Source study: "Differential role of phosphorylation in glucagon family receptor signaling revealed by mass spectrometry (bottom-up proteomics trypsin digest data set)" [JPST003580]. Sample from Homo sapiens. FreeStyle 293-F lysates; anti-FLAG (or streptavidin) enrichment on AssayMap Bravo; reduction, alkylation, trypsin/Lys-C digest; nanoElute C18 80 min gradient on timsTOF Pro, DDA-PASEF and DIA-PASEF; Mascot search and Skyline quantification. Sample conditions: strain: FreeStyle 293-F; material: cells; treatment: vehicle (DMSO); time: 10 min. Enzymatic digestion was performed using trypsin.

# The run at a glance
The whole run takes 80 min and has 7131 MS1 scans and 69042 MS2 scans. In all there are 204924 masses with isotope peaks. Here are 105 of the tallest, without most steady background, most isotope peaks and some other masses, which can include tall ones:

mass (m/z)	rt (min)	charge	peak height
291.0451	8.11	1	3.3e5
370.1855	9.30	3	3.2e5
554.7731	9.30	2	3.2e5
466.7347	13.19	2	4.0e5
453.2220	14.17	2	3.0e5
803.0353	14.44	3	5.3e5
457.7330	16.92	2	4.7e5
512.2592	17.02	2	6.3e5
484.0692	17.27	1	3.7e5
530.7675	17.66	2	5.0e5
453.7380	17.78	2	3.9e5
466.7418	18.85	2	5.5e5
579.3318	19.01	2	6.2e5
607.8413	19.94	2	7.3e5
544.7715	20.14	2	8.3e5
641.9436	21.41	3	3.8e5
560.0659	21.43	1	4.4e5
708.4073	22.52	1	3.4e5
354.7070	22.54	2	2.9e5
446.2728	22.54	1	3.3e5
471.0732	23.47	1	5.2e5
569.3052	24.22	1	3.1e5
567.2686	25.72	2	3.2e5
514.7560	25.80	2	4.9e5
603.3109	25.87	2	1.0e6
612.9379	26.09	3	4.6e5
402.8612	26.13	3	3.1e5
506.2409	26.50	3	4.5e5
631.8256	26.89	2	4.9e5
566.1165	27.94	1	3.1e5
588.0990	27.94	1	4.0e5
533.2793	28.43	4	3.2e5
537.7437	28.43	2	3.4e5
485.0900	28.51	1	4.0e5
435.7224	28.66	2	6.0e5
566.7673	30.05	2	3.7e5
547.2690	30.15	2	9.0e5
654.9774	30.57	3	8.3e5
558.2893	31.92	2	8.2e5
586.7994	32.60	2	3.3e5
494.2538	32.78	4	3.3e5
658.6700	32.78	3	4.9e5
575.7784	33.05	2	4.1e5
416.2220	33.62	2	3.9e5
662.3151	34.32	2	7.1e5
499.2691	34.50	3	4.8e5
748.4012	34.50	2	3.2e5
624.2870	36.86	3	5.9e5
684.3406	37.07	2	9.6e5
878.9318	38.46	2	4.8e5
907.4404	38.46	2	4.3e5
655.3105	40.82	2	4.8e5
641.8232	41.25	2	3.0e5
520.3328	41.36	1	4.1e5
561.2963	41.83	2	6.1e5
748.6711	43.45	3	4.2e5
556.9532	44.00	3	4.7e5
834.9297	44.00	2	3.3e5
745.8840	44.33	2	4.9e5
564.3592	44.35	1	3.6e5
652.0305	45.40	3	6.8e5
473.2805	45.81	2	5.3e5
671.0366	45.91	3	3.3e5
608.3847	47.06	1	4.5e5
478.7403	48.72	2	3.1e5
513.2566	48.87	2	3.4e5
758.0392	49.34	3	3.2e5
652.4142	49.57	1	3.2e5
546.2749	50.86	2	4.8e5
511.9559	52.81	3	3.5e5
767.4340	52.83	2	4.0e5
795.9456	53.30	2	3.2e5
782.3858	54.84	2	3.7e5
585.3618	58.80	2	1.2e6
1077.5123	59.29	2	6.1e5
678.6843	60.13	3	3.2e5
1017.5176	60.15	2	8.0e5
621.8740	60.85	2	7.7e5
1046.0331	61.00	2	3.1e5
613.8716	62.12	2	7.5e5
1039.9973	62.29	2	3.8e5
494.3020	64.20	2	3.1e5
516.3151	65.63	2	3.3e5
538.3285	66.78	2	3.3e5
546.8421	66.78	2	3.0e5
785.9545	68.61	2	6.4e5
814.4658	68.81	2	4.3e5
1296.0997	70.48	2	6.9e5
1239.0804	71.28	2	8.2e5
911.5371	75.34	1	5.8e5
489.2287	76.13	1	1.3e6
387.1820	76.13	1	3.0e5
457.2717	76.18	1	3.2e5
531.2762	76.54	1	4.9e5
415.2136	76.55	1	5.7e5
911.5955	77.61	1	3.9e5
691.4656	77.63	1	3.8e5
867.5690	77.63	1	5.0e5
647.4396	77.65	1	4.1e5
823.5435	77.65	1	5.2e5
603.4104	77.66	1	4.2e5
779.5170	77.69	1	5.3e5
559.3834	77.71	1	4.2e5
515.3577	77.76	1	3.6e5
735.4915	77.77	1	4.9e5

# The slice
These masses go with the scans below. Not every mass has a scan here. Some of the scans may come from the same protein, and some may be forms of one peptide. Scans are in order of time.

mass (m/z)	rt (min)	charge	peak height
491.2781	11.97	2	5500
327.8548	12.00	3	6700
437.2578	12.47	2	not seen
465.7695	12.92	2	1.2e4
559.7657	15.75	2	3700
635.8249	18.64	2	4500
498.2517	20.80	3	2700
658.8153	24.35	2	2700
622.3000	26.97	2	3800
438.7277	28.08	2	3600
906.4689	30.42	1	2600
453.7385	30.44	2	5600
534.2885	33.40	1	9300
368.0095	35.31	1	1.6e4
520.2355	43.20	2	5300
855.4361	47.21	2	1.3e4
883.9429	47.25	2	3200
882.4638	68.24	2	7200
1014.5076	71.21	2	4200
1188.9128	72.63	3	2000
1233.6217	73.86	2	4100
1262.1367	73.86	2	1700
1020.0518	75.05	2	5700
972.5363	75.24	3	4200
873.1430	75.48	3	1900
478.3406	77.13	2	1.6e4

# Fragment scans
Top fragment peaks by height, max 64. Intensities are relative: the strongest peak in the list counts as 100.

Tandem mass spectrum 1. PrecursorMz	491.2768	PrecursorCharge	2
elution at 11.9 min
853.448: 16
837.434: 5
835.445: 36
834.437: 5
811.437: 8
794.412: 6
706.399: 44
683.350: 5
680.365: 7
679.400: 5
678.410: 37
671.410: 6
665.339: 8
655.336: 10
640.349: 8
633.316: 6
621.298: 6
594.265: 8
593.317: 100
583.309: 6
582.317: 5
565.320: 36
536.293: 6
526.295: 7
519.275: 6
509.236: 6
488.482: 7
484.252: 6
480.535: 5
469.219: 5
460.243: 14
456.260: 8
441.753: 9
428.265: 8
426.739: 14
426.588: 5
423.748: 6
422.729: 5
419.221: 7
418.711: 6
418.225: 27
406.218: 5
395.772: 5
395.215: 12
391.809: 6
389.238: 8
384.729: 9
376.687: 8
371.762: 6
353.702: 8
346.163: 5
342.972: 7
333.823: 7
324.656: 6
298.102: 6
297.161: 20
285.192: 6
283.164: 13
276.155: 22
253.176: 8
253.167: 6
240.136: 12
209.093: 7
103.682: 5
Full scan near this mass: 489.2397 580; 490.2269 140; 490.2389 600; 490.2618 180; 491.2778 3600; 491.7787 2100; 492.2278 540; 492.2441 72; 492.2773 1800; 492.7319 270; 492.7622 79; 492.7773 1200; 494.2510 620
Ranked matches:
1. [+57.0215]-IREHLEK - 0.85
2. something else - 0.15
Fragment annotation:
276.155: y2
389.238: y3
526.295: y4
655.336: y5
811.437: y6
406.218: y6^2+
456.260: b3
593.317: b4
297.161: b4^2+
706.399: b5
353.702: b5^2+
835.445: b6
418.225: b6^2+
794.412: y6-NH3
428.265: a3
565.320: a4
509.236: int. EHLE
536.293: int. REHL

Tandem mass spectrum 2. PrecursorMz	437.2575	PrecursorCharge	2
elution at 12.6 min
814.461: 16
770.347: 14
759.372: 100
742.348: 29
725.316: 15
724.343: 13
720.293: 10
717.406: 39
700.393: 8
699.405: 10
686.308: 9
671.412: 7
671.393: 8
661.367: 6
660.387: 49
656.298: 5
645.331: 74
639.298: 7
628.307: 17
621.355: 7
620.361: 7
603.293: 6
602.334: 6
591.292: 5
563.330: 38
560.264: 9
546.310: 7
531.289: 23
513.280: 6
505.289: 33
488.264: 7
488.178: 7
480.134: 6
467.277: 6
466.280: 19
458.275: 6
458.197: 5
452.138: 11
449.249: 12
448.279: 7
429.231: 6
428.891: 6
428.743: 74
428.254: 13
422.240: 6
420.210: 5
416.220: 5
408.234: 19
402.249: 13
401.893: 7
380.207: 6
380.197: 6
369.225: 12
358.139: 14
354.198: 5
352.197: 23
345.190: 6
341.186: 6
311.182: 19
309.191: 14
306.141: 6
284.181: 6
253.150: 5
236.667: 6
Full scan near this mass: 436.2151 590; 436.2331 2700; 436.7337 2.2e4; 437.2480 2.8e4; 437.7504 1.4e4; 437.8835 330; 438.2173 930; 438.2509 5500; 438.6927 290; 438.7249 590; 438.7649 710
Ranked matches:
1. RGPPPPPR - 0.99
Fragment annotation:
369.225: y3
466.280: y4
563.330: y5
660.387: y6
717.406: y7
311.182: b3
408.234: b4
505.289: b5
253.150: b5^2+
602.334: b6
699.405: b7
352.197: y3-NH3
449.249: y4-NH3
546.310: y5-NH3
488.264: b5-NH3
428.254: precursor-H2O^2+
428.743: precursor-NH3^2+

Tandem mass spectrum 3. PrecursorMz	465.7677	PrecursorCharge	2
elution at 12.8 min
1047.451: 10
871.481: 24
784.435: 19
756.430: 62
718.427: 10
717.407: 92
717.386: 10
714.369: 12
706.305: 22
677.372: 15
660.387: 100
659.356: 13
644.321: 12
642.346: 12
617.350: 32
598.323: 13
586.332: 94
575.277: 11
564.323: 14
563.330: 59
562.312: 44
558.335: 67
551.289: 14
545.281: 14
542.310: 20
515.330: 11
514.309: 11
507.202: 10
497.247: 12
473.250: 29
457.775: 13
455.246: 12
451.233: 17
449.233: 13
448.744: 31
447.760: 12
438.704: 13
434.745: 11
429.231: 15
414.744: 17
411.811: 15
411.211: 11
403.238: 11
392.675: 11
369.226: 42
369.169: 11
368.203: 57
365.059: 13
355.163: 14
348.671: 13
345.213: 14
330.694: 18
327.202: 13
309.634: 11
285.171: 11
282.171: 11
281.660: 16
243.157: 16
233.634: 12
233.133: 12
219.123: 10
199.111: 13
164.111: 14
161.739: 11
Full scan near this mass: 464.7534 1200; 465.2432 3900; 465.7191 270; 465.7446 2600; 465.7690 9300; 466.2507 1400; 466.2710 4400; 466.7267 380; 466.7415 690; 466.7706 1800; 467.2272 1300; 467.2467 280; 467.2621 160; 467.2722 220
Relative to scan 2, this peptide measures about 57.02 Da heavier. The peaks in common include that scan's y3, y5, y6 and y7. Shifted by that mass, divided by the ion's charge: that scan's b3 to 368.203, b5 to 562.312, b5^2+ to 281.660, b6 to 659.356, b7 to 756.430.
Ranked matches:
1. [+57.0215]-RGPPPPPR - 0.90
Fragment annotation:
369.226: y3
563.330: y5
282.171: y5^2+
660.387: y6
330.694: y6^2+
717.407: y7
368.203: b3
233.133: b4^2+
562.312: b5
281.660: b5^2+
659.356: b6
756.430: b7
545.281: b5-NH3
642.346: b6-NH3
243.157: a2

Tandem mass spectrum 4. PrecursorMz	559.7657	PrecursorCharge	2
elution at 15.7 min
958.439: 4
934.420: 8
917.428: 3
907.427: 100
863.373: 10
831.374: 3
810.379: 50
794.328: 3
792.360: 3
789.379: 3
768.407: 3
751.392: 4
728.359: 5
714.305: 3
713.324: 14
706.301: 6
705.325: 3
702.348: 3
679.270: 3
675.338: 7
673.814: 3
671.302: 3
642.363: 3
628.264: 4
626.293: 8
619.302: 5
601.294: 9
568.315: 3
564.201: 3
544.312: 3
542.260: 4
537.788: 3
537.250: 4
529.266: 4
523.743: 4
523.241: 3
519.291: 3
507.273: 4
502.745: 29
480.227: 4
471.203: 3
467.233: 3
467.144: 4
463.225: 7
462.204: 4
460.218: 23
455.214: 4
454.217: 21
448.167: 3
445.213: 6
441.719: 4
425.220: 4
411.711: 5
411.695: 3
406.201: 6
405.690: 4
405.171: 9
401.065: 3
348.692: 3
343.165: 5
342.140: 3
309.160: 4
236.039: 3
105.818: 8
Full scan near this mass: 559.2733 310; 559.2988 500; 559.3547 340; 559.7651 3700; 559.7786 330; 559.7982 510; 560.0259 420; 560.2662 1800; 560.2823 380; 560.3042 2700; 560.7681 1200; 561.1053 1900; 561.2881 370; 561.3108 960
Ranked matches:
1. [+57.0215]-GPPPSYGGSSR - 0.90
Fragment annotation:
463.225: y5
626.293: y6
810.379: y8
405.690: y8^2+
907.427: y9
454.217: y9^2+
502.745: y10^2+
309.160: b3
406.201: b4
713.324: b7
445.213: y5-H2O
792.360: y8-H2O
542.260: int. PPPSY

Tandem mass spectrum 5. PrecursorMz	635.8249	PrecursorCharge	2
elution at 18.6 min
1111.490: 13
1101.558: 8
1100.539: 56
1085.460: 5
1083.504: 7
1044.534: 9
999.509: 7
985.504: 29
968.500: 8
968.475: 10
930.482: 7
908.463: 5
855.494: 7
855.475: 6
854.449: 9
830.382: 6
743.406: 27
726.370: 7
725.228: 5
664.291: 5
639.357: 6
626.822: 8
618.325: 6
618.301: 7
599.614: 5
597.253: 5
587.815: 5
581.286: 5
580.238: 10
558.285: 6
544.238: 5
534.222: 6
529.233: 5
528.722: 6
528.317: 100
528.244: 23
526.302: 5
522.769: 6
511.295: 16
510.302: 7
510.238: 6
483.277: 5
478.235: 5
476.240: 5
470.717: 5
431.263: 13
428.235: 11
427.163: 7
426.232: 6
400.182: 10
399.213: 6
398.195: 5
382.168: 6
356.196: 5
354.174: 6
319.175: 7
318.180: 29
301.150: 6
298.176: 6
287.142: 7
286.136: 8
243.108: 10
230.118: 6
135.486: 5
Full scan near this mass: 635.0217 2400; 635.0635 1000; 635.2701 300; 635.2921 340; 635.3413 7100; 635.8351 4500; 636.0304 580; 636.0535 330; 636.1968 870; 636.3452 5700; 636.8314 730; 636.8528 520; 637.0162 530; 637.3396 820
Ranked matches:
1. [+57.0215]-IDNQSQPLGNK - 0.90
Fragment annotation:
318.180: y3
431.263: y4
528.317: y5
743.406: y7
985.504: y9
1100.539: y10
286.136: b2
400.182: b3
528.244: b4
301.150: y3-NH3
511.295: y5-NH3
639.357: y6-NH3
726.370: y7-NH3
854.449: y8-NH3
968.475: y9-NH3
1083.504: y10-NH3
382.168: b3-H2O
510.238: b4-H2O
626.822: precursor-H2O^2+
243.108: int. NQ

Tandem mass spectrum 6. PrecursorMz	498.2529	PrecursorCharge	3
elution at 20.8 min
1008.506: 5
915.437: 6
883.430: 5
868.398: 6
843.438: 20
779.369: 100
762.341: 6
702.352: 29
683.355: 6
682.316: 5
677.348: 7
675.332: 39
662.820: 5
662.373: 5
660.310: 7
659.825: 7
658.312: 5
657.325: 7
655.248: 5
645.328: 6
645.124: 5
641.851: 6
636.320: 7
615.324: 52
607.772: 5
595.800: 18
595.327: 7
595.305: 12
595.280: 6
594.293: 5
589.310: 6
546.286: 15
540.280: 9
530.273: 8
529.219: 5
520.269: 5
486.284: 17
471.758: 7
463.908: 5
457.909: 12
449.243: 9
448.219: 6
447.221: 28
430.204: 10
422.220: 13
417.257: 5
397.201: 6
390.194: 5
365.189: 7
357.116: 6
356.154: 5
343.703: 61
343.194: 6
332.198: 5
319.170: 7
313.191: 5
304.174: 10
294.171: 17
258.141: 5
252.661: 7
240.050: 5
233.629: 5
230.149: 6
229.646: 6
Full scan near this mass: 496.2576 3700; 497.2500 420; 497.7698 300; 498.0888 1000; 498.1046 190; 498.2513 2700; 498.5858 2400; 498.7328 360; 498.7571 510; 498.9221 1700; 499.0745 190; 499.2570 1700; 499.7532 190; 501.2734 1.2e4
Ranked matches:
1. [+57.0215]-VEQATKPSFESGR - 0.65
2. something else - 0.35
Fragment annotation:
319.170: y3
448.219: y4
595.280: y5
682.316: y6
779.369: y7
390.194: y7^2+
1008.506: y9
540.280: y10^2+
659.825: b12^2+
430.204: y4-H2O
762.341: y7-NH3
595.305: y11-H2O^2+
595.800: y11-NH3^2+
660.310: y12-NH3^2+
258.141: a2

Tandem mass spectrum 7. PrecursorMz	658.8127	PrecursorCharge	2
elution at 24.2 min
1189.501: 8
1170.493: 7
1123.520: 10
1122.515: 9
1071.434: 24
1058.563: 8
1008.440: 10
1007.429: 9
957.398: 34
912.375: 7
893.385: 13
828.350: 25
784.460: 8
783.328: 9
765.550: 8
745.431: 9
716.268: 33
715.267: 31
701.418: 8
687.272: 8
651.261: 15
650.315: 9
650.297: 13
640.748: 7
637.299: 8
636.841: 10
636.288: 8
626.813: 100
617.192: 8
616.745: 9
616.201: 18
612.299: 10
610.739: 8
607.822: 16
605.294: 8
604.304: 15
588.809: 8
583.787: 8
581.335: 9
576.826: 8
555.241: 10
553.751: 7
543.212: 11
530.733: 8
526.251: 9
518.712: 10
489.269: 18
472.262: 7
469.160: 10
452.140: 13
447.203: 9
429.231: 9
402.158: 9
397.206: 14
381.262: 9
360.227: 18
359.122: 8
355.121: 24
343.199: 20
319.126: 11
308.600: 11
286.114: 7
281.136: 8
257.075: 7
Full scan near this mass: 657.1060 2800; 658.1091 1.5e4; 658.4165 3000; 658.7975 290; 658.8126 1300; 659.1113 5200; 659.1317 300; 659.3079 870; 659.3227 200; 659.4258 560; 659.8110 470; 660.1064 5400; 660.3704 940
Ranked matches:
1. [+57.0215]-HC[+57.0215]NM[+15.9949]VLENVK - 0.60
2. H[+57.0215]C[+57.0215]NM[+15.9949]VLENVK - 0.30
Fragment annotation, assuming the first:
360.227: y3
489.269: y4
701.418: y6
1122.515: y9
355.121: b2
469.160: b3
616.201: b4
715.267: b5
828.350: b6
957.398: b7
1071.434: b8
1170.493: b9
343.199: y3-NH3
784.460: y7-CH4SO
452.140: b3-NH3
687.272: a5
626.813: precursor-CH4SO^2+
650.297: precursor-NH3^2+
1123.520: y9 13C

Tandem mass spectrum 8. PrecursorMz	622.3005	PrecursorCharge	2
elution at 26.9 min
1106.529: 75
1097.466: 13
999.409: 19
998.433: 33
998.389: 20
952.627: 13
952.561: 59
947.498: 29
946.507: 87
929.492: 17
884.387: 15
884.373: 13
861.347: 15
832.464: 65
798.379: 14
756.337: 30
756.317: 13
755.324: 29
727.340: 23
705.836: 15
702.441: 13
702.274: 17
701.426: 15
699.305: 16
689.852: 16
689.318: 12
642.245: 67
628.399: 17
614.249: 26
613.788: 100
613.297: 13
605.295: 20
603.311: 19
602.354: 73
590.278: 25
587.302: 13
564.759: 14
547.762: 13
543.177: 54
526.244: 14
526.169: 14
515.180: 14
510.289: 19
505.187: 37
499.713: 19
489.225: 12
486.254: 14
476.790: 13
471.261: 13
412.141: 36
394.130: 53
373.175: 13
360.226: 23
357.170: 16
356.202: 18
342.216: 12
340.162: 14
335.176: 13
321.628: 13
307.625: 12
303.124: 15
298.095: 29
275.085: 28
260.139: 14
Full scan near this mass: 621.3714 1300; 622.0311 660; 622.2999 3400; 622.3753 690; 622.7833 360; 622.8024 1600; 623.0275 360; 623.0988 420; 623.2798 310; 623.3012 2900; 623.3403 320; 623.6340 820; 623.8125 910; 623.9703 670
Ranked matches:
1. HC[+57.0215]NMVLENVK - 0.99
Fragment annotation:
360.226: y3
602.354: y5
701.426: y6
832.464: y7
946.507: y8
1106.529: y9
298.095: b2
412.141: b3
543.177: b4
642.245: b5
321.628: b5^2+
755.324: b6
884.373: b7
998.433: b8
499.713: b8^2+
1097.466: b9
342.216: y3-H2O
471.261: y4-H2O
929.492: y8-NH3
394.130: b3-H2O
614.249: a5
727.340: a6
613.297: precursor-H2O^2+
613.788: precursor-NH3^2+
505.187: int. C[+57.0215]NMV

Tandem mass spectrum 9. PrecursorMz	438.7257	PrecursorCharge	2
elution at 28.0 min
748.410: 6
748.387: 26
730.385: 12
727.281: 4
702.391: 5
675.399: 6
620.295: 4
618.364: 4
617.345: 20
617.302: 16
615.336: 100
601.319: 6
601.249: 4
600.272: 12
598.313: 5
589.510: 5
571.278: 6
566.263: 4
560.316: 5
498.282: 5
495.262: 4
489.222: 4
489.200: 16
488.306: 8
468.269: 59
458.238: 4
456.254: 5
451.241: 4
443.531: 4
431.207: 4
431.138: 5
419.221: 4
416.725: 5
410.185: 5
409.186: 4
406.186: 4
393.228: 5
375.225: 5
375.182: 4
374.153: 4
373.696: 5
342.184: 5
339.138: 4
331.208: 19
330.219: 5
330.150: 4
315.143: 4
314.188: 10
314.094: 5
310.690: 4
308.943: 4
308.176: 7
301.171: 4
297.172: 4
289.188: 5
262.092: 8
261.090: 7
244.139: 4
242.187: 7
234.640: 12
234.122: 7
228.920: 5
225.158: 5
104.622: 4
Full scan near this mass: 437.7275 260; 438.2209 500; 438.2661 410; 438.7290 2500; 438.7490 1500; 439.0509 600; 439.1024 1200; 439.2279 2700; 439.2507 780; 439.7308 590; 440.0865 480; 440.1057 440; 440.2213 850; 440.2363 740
Ranked matches: none found

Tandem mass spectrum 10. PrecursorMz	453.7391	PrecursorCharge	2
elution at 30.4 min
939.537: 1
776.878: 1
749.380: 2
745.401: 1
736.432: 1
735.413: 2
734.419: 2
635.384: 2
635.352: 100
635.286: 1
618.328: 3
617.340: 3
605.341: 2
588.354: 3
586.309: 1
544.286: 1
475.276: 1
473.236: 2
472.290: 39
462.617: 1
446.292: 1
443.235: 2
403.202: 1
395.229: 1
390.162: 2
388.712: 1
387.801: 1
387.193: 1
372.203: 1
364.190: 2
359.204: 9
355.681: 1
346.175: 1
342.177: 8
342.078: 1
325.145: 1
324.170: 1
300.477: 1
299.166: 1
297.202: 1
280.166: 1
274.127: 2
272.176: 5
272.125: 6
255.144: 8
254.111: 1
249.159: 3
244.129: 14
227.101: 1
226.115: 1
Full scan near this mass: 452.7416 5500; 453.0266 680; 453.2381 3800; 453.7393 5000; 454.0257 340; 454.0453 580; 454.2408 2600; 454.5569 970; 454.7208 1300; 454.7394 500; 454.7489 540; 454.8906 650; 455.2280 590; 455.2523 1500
Ranked matches:
1. [+57.0215]-DVYLSPR - 0.85
2. D[+57.0215]VYLSPR - 0.05
Fragment annotation, assuming the first:
272.176: y2
359.204: y3
472.290: y4
635.352: y5
734.419: y6
272.125: b2
255.144: y2-NH3
342.177: y3-NH3
617.340: y5-H2O
618.328: y5-NH3
254.111: b2-H2O
244.129: a2
346.175: int. YLS-H2O
364.190: int. YLS

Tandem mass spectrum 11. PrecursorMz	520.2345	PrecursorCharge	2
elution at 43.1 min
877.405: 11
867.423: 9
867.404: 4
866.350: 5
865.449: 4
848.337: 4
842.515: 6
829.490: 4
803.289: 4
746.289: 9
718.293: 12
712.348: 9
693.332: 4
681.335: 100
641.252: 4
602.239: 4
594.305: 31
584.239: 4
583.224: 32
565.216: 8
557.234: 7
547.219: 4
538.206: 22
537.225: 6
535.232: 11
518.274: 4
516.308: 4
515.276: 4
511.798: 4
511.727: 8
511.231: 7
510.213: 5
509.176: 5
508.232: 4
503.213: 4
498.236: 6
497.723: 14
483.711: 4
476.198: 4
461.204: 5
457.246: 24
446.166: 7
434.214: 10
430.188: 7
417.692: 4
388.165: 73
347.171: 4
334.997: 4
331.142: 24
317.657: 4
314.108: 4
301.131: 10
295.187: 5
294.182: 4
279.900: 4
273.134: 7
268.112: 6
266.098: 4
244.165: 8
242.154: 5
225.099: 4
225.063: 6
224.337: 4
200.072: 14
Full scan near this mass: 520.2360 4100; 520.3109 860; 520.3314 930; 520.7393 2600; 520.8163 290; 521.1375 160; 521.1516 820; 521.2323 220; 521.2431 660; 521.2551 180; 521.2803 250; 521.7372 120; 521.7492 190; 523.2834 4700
Ranked matches:
1. [+57.0215]-DWSHYFK - 0.85
2. D[+57.0215]WSHYFK - 0.05
Fragment annotation, assuming the first:
294.182: y2
457.246: y3
594.305: y4
681.335: y5
867.423: y6
434.214: y6^2+
446.166: b3
583.224: b4
746.289: b5
565.216: b4-H2O
331.142: a2
718.293: a5
511.231: precursor-H2O^2+
511.727: precursor-NH3^2+
225.099: int. SH
273.134: int. HY-CO
301.131: int. HY
388.165: int. SHY
535.232: int. SHYF

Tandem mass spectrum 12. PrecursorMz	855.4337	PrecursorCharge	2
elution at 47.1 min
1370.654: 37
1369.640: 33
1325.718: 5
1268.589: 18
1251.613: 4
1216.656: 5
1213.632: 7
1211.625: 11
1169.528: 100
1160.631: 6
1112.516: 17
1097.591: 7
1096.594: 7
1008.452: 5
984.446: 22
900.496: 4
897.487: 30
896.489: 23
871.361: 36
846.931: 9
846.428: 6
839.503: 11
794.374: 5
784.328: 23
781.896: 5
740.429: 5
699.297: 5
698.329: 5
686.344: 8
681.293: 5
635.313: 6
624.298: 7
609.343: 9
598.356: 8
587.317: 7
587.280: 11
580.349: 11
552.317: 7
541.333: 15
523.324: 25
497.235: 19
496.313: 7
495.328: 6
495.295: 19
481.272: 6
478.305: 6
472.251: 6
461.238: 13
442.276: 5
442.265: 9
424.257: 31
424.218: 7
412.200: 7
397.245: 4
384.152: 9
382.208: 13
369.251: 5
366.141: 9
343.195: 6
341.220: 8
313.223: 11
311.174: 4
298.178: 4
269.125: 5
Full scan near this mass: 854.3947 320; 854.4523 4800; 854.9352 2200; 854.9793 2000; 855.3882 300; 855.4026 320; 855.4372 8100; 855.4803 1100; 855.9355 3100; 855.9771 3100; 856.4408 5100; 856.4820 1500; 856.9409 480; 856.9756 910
Ranked matches:
1. GALVTVGQLSC[+57.0215]YDQAK - 0.99
Fragment annotation:
461.238: y4
624.298: y5
784.328: y6
871.361: y7
984.446: y8
1112.516: y9
1169.528: y10
1268.589: y11
1369.640: y12
341.220: b4
442.265: b5
541.333: b6
598.356: b7
839.503: b9
424.257: b5-H2O
523.324: b6-H2O
580.349: b7-H2O
313.223: a4
846.428: precursor-H2O^2+
846.931: precursor-H2O^2+ 13C
1370.654: y12 13C

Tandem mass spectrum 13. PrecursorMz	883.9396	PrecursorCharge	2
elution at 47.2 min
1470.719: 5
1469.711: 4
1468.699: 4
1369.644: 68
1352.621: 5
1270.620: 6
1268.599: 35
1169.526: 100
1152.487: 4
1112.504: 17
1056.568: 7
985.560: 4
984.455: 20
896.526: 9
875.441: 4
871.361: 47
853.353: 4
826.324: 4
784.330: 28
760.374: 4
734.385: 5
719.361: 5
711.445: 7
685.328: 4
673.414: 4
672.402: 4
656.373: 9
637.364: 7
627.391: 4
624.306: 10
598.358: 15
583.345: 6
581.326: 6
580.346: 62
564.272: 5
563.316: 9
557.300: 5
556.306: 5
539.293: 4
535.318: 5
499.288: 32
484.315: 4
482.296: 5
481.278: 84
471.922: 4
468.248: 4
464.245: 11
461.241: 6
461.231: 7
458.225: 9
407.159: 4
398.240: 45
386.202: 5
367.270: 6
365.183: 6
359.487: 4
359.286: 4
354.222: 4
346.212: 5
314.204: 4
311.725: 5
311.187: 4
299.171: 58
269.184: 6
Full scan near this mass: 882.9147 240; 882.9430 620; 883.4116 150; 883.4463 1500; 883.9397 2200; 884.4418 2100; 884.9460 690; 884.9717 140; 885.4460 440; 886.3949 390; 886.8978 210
Against scan 12, the neutral mass is about 57.01 Da heavier. The peaks in common include that scan's y5, y6, y7, y8, y9, y10, y11 and y12. Shifted by that mass: scan 12's b4 to 398.240, b5 to 499.288, b6 to 598.358, b9 to 896.526.
Ranked matches:
1. [+57.0215]-GALVTVGQLSC[+57.0215]YDQAK - 0.75
2. something else - 0.25
Fragment annotation:
346.212: y3
461.231: y4
624.306: y5
784.330: y6
871.361: y7
984.455: y8
1112.504: y9
1169.526: y10
1268.599: y11
1369.644: y12
685.328: y12^2+
1468.699: y13
299.171: b3
398.240: b4
499.288: b5
598.358: b6
896.526: b9
853.353: y7-H2O
1152.487: y10-NH3
1352.621: y12-NH3
481.278: b5-H2O
580.346: b6-H2O
637.364: b7-H2O
875.441: precursor-NH3^2+
386.202: int. TVGQ
407.159: int. YDQ
1469.711: y13 13C
1470.719: y13 13C2

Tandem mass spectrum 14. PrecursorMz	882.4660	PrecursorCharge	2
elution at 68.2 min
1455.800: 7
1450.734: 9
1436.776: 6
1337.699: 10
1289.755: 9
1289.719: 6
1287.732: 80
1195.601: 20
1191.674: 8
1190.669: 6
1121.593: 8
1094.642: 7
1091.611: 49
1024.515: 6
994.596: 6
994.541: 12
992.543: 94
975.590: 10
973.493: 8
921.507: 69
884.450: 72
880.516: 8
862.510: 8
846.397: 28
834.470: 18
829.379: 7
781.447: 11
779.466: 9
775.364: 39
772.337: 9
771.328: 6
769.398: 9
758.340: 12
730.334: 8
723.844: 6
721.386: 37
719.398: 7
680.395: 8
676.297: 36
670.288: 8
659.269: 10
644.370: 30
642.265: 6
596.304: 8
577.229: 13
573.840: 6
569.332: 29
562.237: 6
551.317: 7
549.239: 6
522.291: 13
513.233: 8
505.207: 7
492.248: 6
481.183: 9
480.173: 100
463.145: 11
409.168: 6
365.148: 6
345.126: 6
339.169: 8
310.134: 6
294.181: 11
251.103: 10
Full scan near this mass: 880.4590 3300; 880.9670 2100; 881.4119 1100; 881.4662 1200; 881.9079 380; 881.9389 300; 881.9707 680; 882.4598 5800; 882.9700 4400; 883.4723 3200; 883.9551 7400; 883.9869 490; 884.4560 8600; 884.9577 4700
Ranked matches:
1. LVTPTGPLTLTC[+57.0215]TVSGF - 0.55
2. LVTPTPGLTLTC[+57.0215]TVSGF - 0.20
3. something else - 0.25
Fragment annotation, assuming the first:
310.134: y3
670.288: y6
771.328: y7
1195.601: y11
1450.734: y14
569.332: b6
779.466: b8
880.516: b9
1094.642: b11
492.248: y5-H2O
551.317: b6-H2O
862.510: b9-H2O
975.590: b10-H2O
1337.699: b13-H2O
1436.776: b14-H2O

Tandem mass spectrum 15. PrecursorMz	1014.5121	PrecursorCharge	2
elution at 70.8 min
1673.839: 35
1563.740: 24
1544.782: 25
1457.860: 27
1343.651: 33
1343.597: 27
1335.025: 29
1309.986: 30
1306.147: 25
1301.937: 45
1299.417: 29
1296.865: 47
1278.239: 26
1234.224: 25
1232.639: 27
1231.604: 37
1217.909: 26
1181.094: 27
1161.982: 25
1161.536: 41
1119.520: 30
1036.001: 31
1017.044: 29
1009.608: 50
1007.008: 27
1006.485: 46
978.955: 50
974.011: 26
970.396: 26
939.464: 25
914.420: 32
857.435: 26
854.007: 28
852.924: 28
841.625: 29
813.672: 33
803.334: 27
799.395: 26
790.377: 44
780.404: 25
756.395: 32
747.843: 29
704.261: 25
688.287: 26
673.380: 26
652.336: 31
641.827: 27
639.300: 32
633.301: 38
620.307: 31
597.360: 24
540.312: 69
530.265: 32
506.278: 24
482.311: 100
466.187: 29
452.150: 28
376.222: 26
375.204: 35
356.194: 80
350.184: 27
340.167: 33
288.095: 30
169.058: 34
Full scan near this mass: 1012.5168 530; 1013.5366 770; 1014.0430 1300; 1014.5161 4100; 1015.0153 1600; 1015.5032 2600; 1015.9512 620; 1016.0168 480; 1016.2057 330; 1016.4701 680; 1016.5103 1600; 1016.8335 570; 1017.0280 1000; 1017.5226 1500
Ranked matches:
1. [+57.0215]-GQLLAEQLGFDFFEASAK - 0.40
2. something else - 0.60
Fragment annotation:
376.222: y4
652.336: y6
799.395: y7
914.420: y8
1231.604: y11
356.194: b3
540.312: b5
780.404: b7-NH3

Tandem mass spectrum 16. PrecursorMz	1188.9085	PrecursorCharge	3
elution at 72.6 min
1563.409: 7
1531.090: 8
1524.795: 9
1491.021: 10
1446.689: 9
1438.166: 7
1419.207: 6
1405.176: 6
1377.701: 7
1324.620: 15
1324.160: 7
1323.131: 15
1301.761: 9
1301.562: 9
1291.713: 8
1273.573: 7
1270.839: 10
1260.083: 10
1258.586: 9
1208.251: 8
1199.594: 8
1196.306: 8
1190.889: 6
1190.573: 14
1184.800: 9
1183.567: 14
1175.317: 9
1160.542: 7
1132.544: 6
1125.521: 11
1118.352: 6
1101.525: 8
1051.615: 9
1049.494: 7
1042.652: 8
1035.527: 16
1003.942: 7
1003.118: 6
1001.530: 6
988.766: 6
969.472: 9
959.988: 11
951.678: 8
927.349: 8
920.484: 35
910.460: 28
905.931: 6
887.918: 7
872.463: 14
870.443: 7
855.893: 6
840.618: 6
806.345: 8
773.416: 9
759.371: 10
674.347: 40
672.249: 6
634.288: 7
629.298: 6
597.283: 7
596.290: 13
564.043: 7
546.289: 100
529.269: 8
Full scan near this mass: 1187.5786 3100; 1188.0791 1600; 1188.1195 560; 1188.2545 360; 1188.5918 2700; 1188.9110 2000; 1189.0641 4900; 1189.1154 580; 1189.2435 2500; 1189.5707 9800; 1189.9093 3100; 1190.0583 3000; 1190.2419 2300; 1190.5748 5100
Ranked matches:
1. [+57.0215]-FPFFNPIQTQVFNTVYNSDDNVFVGAPTGSGK - 0.35
2. something else - 0.65
Fragment annotation:
546.289: y6
674.347: y8
773.416: y9
1323.131: y25^2+
596.290: b4
855.893: y17-NH3^2+
1132.544: b9-NH3

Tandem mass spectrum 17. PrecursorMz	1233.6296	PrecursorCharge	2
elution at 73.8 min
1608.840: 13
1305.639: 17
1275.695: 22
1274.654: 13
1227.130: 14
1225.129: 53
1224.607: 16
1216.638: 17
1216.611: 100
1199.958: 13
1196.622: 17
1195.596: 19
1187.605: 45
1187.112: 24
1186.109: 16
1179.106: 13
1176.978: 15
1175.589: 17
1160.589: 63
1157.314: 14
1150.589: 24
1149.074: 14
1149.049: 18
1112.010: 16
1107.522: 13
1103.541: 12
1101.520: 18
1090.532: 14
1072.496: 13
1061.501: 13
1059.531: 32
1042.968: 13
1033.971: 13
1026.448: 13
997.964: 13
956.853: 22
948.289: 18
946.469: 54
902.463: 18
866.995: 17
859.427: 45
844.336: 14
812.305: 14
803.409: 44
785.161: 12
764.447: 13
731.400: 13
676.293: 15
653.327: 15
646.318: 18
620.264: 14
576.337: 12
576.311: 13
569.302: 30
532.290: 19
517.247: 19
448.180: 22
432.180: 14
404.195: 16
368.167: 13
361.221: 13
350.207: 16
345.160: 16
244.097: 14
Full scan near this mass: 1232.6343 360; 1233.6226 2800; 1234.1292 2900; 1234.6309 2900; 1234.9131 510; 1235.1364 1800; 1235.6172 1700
Ranked matches:
1. GESTVLSFVSWLTLSGPEQSSVR - 0.90
Fragment annotation:
361.221: y3
576.311: y5
859.427: y8
946.469: y9
1059.531: y10
1160.589: y11
1196.622: y22-NH3^2+
569.302: b6-H2O
902.463: b9-H2O
1175.589: b11-H2O
1224.607: precursor-H2O^2+
1225.129: precursor-NH3^2+

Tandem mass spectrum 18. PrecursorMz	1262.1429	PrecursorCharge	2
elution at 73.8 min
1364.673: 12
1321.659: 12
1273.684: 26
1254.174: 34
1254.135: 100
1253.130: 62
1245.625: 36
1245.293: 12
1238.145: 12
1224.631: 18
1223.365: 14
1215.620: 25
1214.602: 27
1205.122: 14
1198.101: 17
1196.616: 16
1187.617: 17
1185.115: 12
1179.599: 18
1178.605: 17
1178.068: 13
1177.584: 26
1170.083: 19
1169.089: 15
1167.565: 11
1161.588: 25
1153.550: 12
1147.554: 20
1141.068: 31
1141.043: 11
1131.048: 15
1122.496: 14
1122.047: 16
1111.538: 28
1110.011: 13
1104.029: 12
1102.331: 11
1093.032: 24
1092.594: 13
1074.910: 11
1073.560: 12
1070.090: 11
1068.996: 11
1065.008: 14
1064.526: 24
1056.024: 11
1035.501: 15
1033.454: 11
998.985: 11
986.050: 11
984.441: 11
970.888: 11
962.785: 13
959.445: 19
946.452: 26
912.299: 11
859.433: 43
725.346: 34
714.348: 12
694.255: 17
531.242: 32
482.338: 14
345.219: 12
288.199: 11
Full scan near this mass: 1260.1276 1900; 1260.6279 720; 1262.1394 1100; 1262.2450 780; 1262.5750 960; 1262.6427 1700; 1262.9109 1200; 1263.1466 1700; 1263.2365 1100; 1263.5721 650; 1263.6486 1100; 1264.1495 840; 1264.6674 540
Ranked matches:
1. [+57.0215]-GESTVLSFVSWLTLSGPEQSSVR - 0.35
2. something else - 0.65
Fragment annotation:
859.433: y8
946.452: y9
1273.684: y12
1205.122: y22^2+
531.242: b5
1064.526: b10
1196.616: y22-NH3^2+
1253.130: precursor-H2O^2+

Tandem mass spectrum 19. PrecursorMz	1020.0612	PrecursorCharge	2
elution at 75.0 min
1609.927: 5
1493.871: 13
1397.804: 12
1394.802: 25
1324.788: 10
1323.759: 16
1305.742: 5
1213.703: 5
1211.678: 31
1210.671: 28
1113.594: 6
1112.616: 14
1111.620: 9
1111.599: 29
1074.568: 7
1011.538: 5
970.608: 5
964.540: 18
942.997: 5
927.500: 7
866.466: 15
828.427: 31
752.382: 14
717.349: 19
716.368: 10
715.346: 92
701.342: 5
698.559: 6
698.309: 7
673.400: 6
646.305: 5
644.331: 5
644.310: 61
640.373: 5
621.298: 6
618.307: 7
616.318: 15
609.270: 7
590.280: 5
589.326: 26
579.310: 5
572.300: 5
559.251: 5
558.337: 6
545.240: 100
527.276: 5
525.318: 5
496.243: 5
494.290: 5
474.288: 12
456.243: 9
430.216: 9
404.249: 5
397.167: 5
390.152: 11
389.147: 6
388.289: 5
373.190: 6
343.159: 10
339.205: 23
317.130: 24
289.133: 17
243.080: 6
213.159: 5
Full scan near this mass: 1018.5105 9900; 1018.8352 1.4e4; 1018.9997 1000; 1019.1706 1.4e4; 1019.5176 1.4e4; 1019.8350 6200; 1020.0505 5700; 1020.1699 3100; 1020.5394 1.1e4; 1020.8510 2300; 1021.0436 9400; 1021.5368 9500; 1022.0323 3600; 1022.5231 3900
Ranked matches:
1. [+57.0215]-DAVIALGIFLIESDLQHK - 0.25
2. D[+57.0215]AVIALGIFLIESDLQHK - 0.05
3. something else - 0.70
Fragment annotation, assuming the first:
525.318: y4
343.159: b3
456.243: b4
527.276: b5
640.373: b6
1011.538: precursor-NH3^2+

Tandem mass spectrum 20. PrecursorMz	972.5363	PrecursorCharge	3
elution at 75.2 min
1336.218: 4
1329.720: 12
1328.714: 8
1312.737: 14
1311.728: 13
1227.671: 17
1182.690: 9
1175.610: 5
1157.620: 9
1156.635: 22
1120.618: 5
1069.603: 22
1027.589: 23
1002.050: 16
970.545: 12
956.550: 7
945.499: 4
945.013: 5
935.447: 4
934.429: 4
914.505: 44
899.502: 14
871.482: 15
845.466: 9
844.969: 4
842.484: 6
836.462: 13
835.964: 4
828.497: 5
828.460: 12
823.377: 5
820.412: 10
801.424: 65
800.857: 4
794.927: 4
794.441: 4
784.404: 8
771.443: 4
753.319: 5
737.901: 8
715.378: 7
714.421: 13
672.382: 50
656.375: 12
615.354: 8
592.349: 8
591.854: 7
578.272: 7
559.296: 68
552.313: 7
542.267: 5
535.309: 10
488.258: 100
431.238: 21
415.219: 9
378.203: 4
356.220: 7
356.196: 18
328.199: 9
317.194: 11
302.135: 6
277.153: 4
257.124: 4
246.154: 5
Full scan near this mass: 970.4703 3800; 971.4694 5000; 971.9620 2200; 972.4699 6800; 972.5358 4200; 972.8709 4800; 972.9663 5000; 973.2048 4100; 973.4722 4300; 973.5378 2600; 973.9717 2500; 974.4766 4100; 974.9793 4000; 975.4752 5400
Ranked matches:
1. VGAGAPVYLAAVLEYLTAEILELAGNAAR - 0.99
Fragment annotation:
246.154: y2
317.194: y3
431.238: y4
488.258: y5
559.296: y6
672.382: y7
801.424: y8
914.505: y9
1027.589: y10
1156.635: y11
1227.671: y12
1328.714: y13
356.196: b5
552.313: b7
715.378: b8
828.460: b9
899.502: b10
970.545: b11
1069.603: b12
1182.690: b13
1311.728: b14
542.267: y6-NH3
784.404: y8-NH3
1336.218: y26-NH3^2+
328.199: a5
257.124: int. NAA
277.153: int. YL
302.135: int. TAE
356.220: int. EIL
378.203: int. YLT
415.219: int. LTAE
615.354: int. PVYLAA
1312.737: b14 13C
1329.720: y13 13C

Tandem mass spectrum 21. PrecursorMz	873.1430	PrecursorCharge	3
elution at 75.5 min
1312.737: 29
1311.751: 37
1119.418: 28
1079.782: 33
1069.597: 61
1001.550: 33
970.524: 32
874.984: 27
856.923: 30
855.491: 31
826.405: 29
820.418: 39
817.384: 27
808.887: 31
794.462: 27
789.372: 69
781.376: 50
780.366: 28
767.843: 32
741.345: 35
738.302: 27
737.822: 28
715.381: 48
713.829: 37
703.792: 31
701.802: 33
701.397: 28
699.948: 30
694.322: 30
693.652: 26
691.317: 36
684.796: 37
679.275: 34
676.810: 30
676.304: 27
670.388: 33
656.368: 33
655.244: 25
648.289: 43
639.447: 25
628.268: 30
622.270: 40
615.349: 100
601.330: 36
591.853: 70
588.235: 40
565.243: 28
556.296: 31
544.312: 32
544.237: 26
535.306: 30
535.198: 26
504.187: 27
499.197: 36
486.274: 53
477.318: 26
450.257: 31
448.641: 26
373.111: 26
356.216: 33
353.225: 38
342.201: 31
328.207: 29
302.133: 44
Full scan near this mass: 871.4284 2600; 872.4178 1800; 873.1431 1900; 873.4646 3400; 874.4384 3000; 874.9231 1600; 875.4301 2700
Relative to scan 20, this peptide measures about 298.18 Da lighter. The peaks in common include scan 20's b8, b11, b12 and b14.
Ranked matches:
1. VGAGAPVYLAAVLEYLTAEILELAGN - 0.60
2. something else - 0.40
Fragment annotation:
715.381: b8
970.524: b11
1069.597: b12
1311.751: b14

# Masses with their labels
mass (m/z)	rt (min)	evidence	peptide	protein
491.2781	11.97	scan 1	[+57.0215]-IREHLEK	KRT18 (or a close relative)
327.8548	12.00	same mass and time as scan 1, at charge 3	[+57.0215]-IREHLEK	KRT18 (or a close relative)
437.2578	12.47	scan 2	RGPPPPPR	RBMX (or a close relative)
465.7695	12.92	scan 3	[+57.0215]-RGPPPPPR	RBMX (or a close relative)
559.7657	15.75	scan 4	[+57.0215]-GPPPSYGGSSR	RBMX (or a close relative)
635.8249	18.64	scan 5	[+57.0215]-IDNQSQPLGNK	TMOD1
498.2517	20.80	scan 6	[+57.0215]-VEQATKPSFESGR (uncertain)	RBMX, if the peptide is right
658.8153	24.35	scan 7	[+57.0215]-HC[+57.0215]NM[+15.9949]VLENVK (site uncertain)	SNRPD2
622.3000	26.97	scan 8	HC[+57.0215]NMVLENVK	SNRPD2
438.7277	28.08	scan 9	unknown	-
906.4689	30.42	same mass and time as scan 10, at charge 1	[+57.0215]-DVYLSPR (site uncertain)	RBMX (or a close relative)
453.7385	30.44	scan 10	[+57.0215]-DVYLSPR (site uncertain)	RBMX (or a close relative)
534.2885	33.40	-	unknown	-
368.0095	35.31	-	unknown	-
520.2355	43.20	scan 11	[+57.0215]-DWSHYFK (site uncertain)	KRT18 (or a close relative)
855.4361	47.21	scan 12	GALVTVGQLSC[+57.0215]YDQAK	SLC25A10
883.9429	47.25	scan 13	[+57.0215]-GALVTVGQLSC[+57.0215]YDQAK (uncertain)	SLC25A10, if the peptide is right
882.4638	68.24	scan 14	LVTPTGPLTLTC[+57.0215]TVSGF (uncertain)	-
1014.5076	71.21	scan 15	[+57.0215]-GQLLAEQLGFDFFEASAK (only a guess)	RAB3B, if the peptide is right
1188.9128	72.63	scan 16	[+57.0215]-FPFFNPIQTQVFNTVYNSDDNVFVGAPTGSGK (only a guess)	SNRNP200, if the peptide is right
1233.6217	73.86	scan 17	GESTVLSFVSWLTLSGPEQSSVR	GBF1
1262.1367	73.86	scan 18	[+57.0215]-GESTVLSFVSWLTLSGPEQSSVR (only a guess)	GBF1, if the peptide is right
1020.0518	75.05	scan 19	[+57.0215]-DAVIALGIFLIESDLQHK (only a guess)	PI4KA, if the peptide is right
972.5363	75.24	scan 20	VGAGAPVYLAAVLEYLTAEILELAGNAAR	H2AC6 (or a close relative)
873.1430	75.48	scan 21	VGAGAPVYLAAVLEYLTAEILELAGN (uncertain)	H2AC6 (or a close relative), if the peptide is right
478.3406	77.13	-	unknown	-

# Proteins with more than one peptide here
- Scans 1 and 11: 2 peptides of Keratin, type I cytoskeletal 18 (KRT18, P05783). These scans cover residues 112-118 and 125-131 of its 430 residues. 1 of the peptides could also come from a close relative.
- Scans 2, 3, 4 and 10: 3 peptides of RNA-binding motif protein, X chromosome (RBMX, P38159). These scans cover residues 94-101, 204-210 and 299-309 of its 391 residues. Each could also come from a close relative. Scan 6 may belong here too.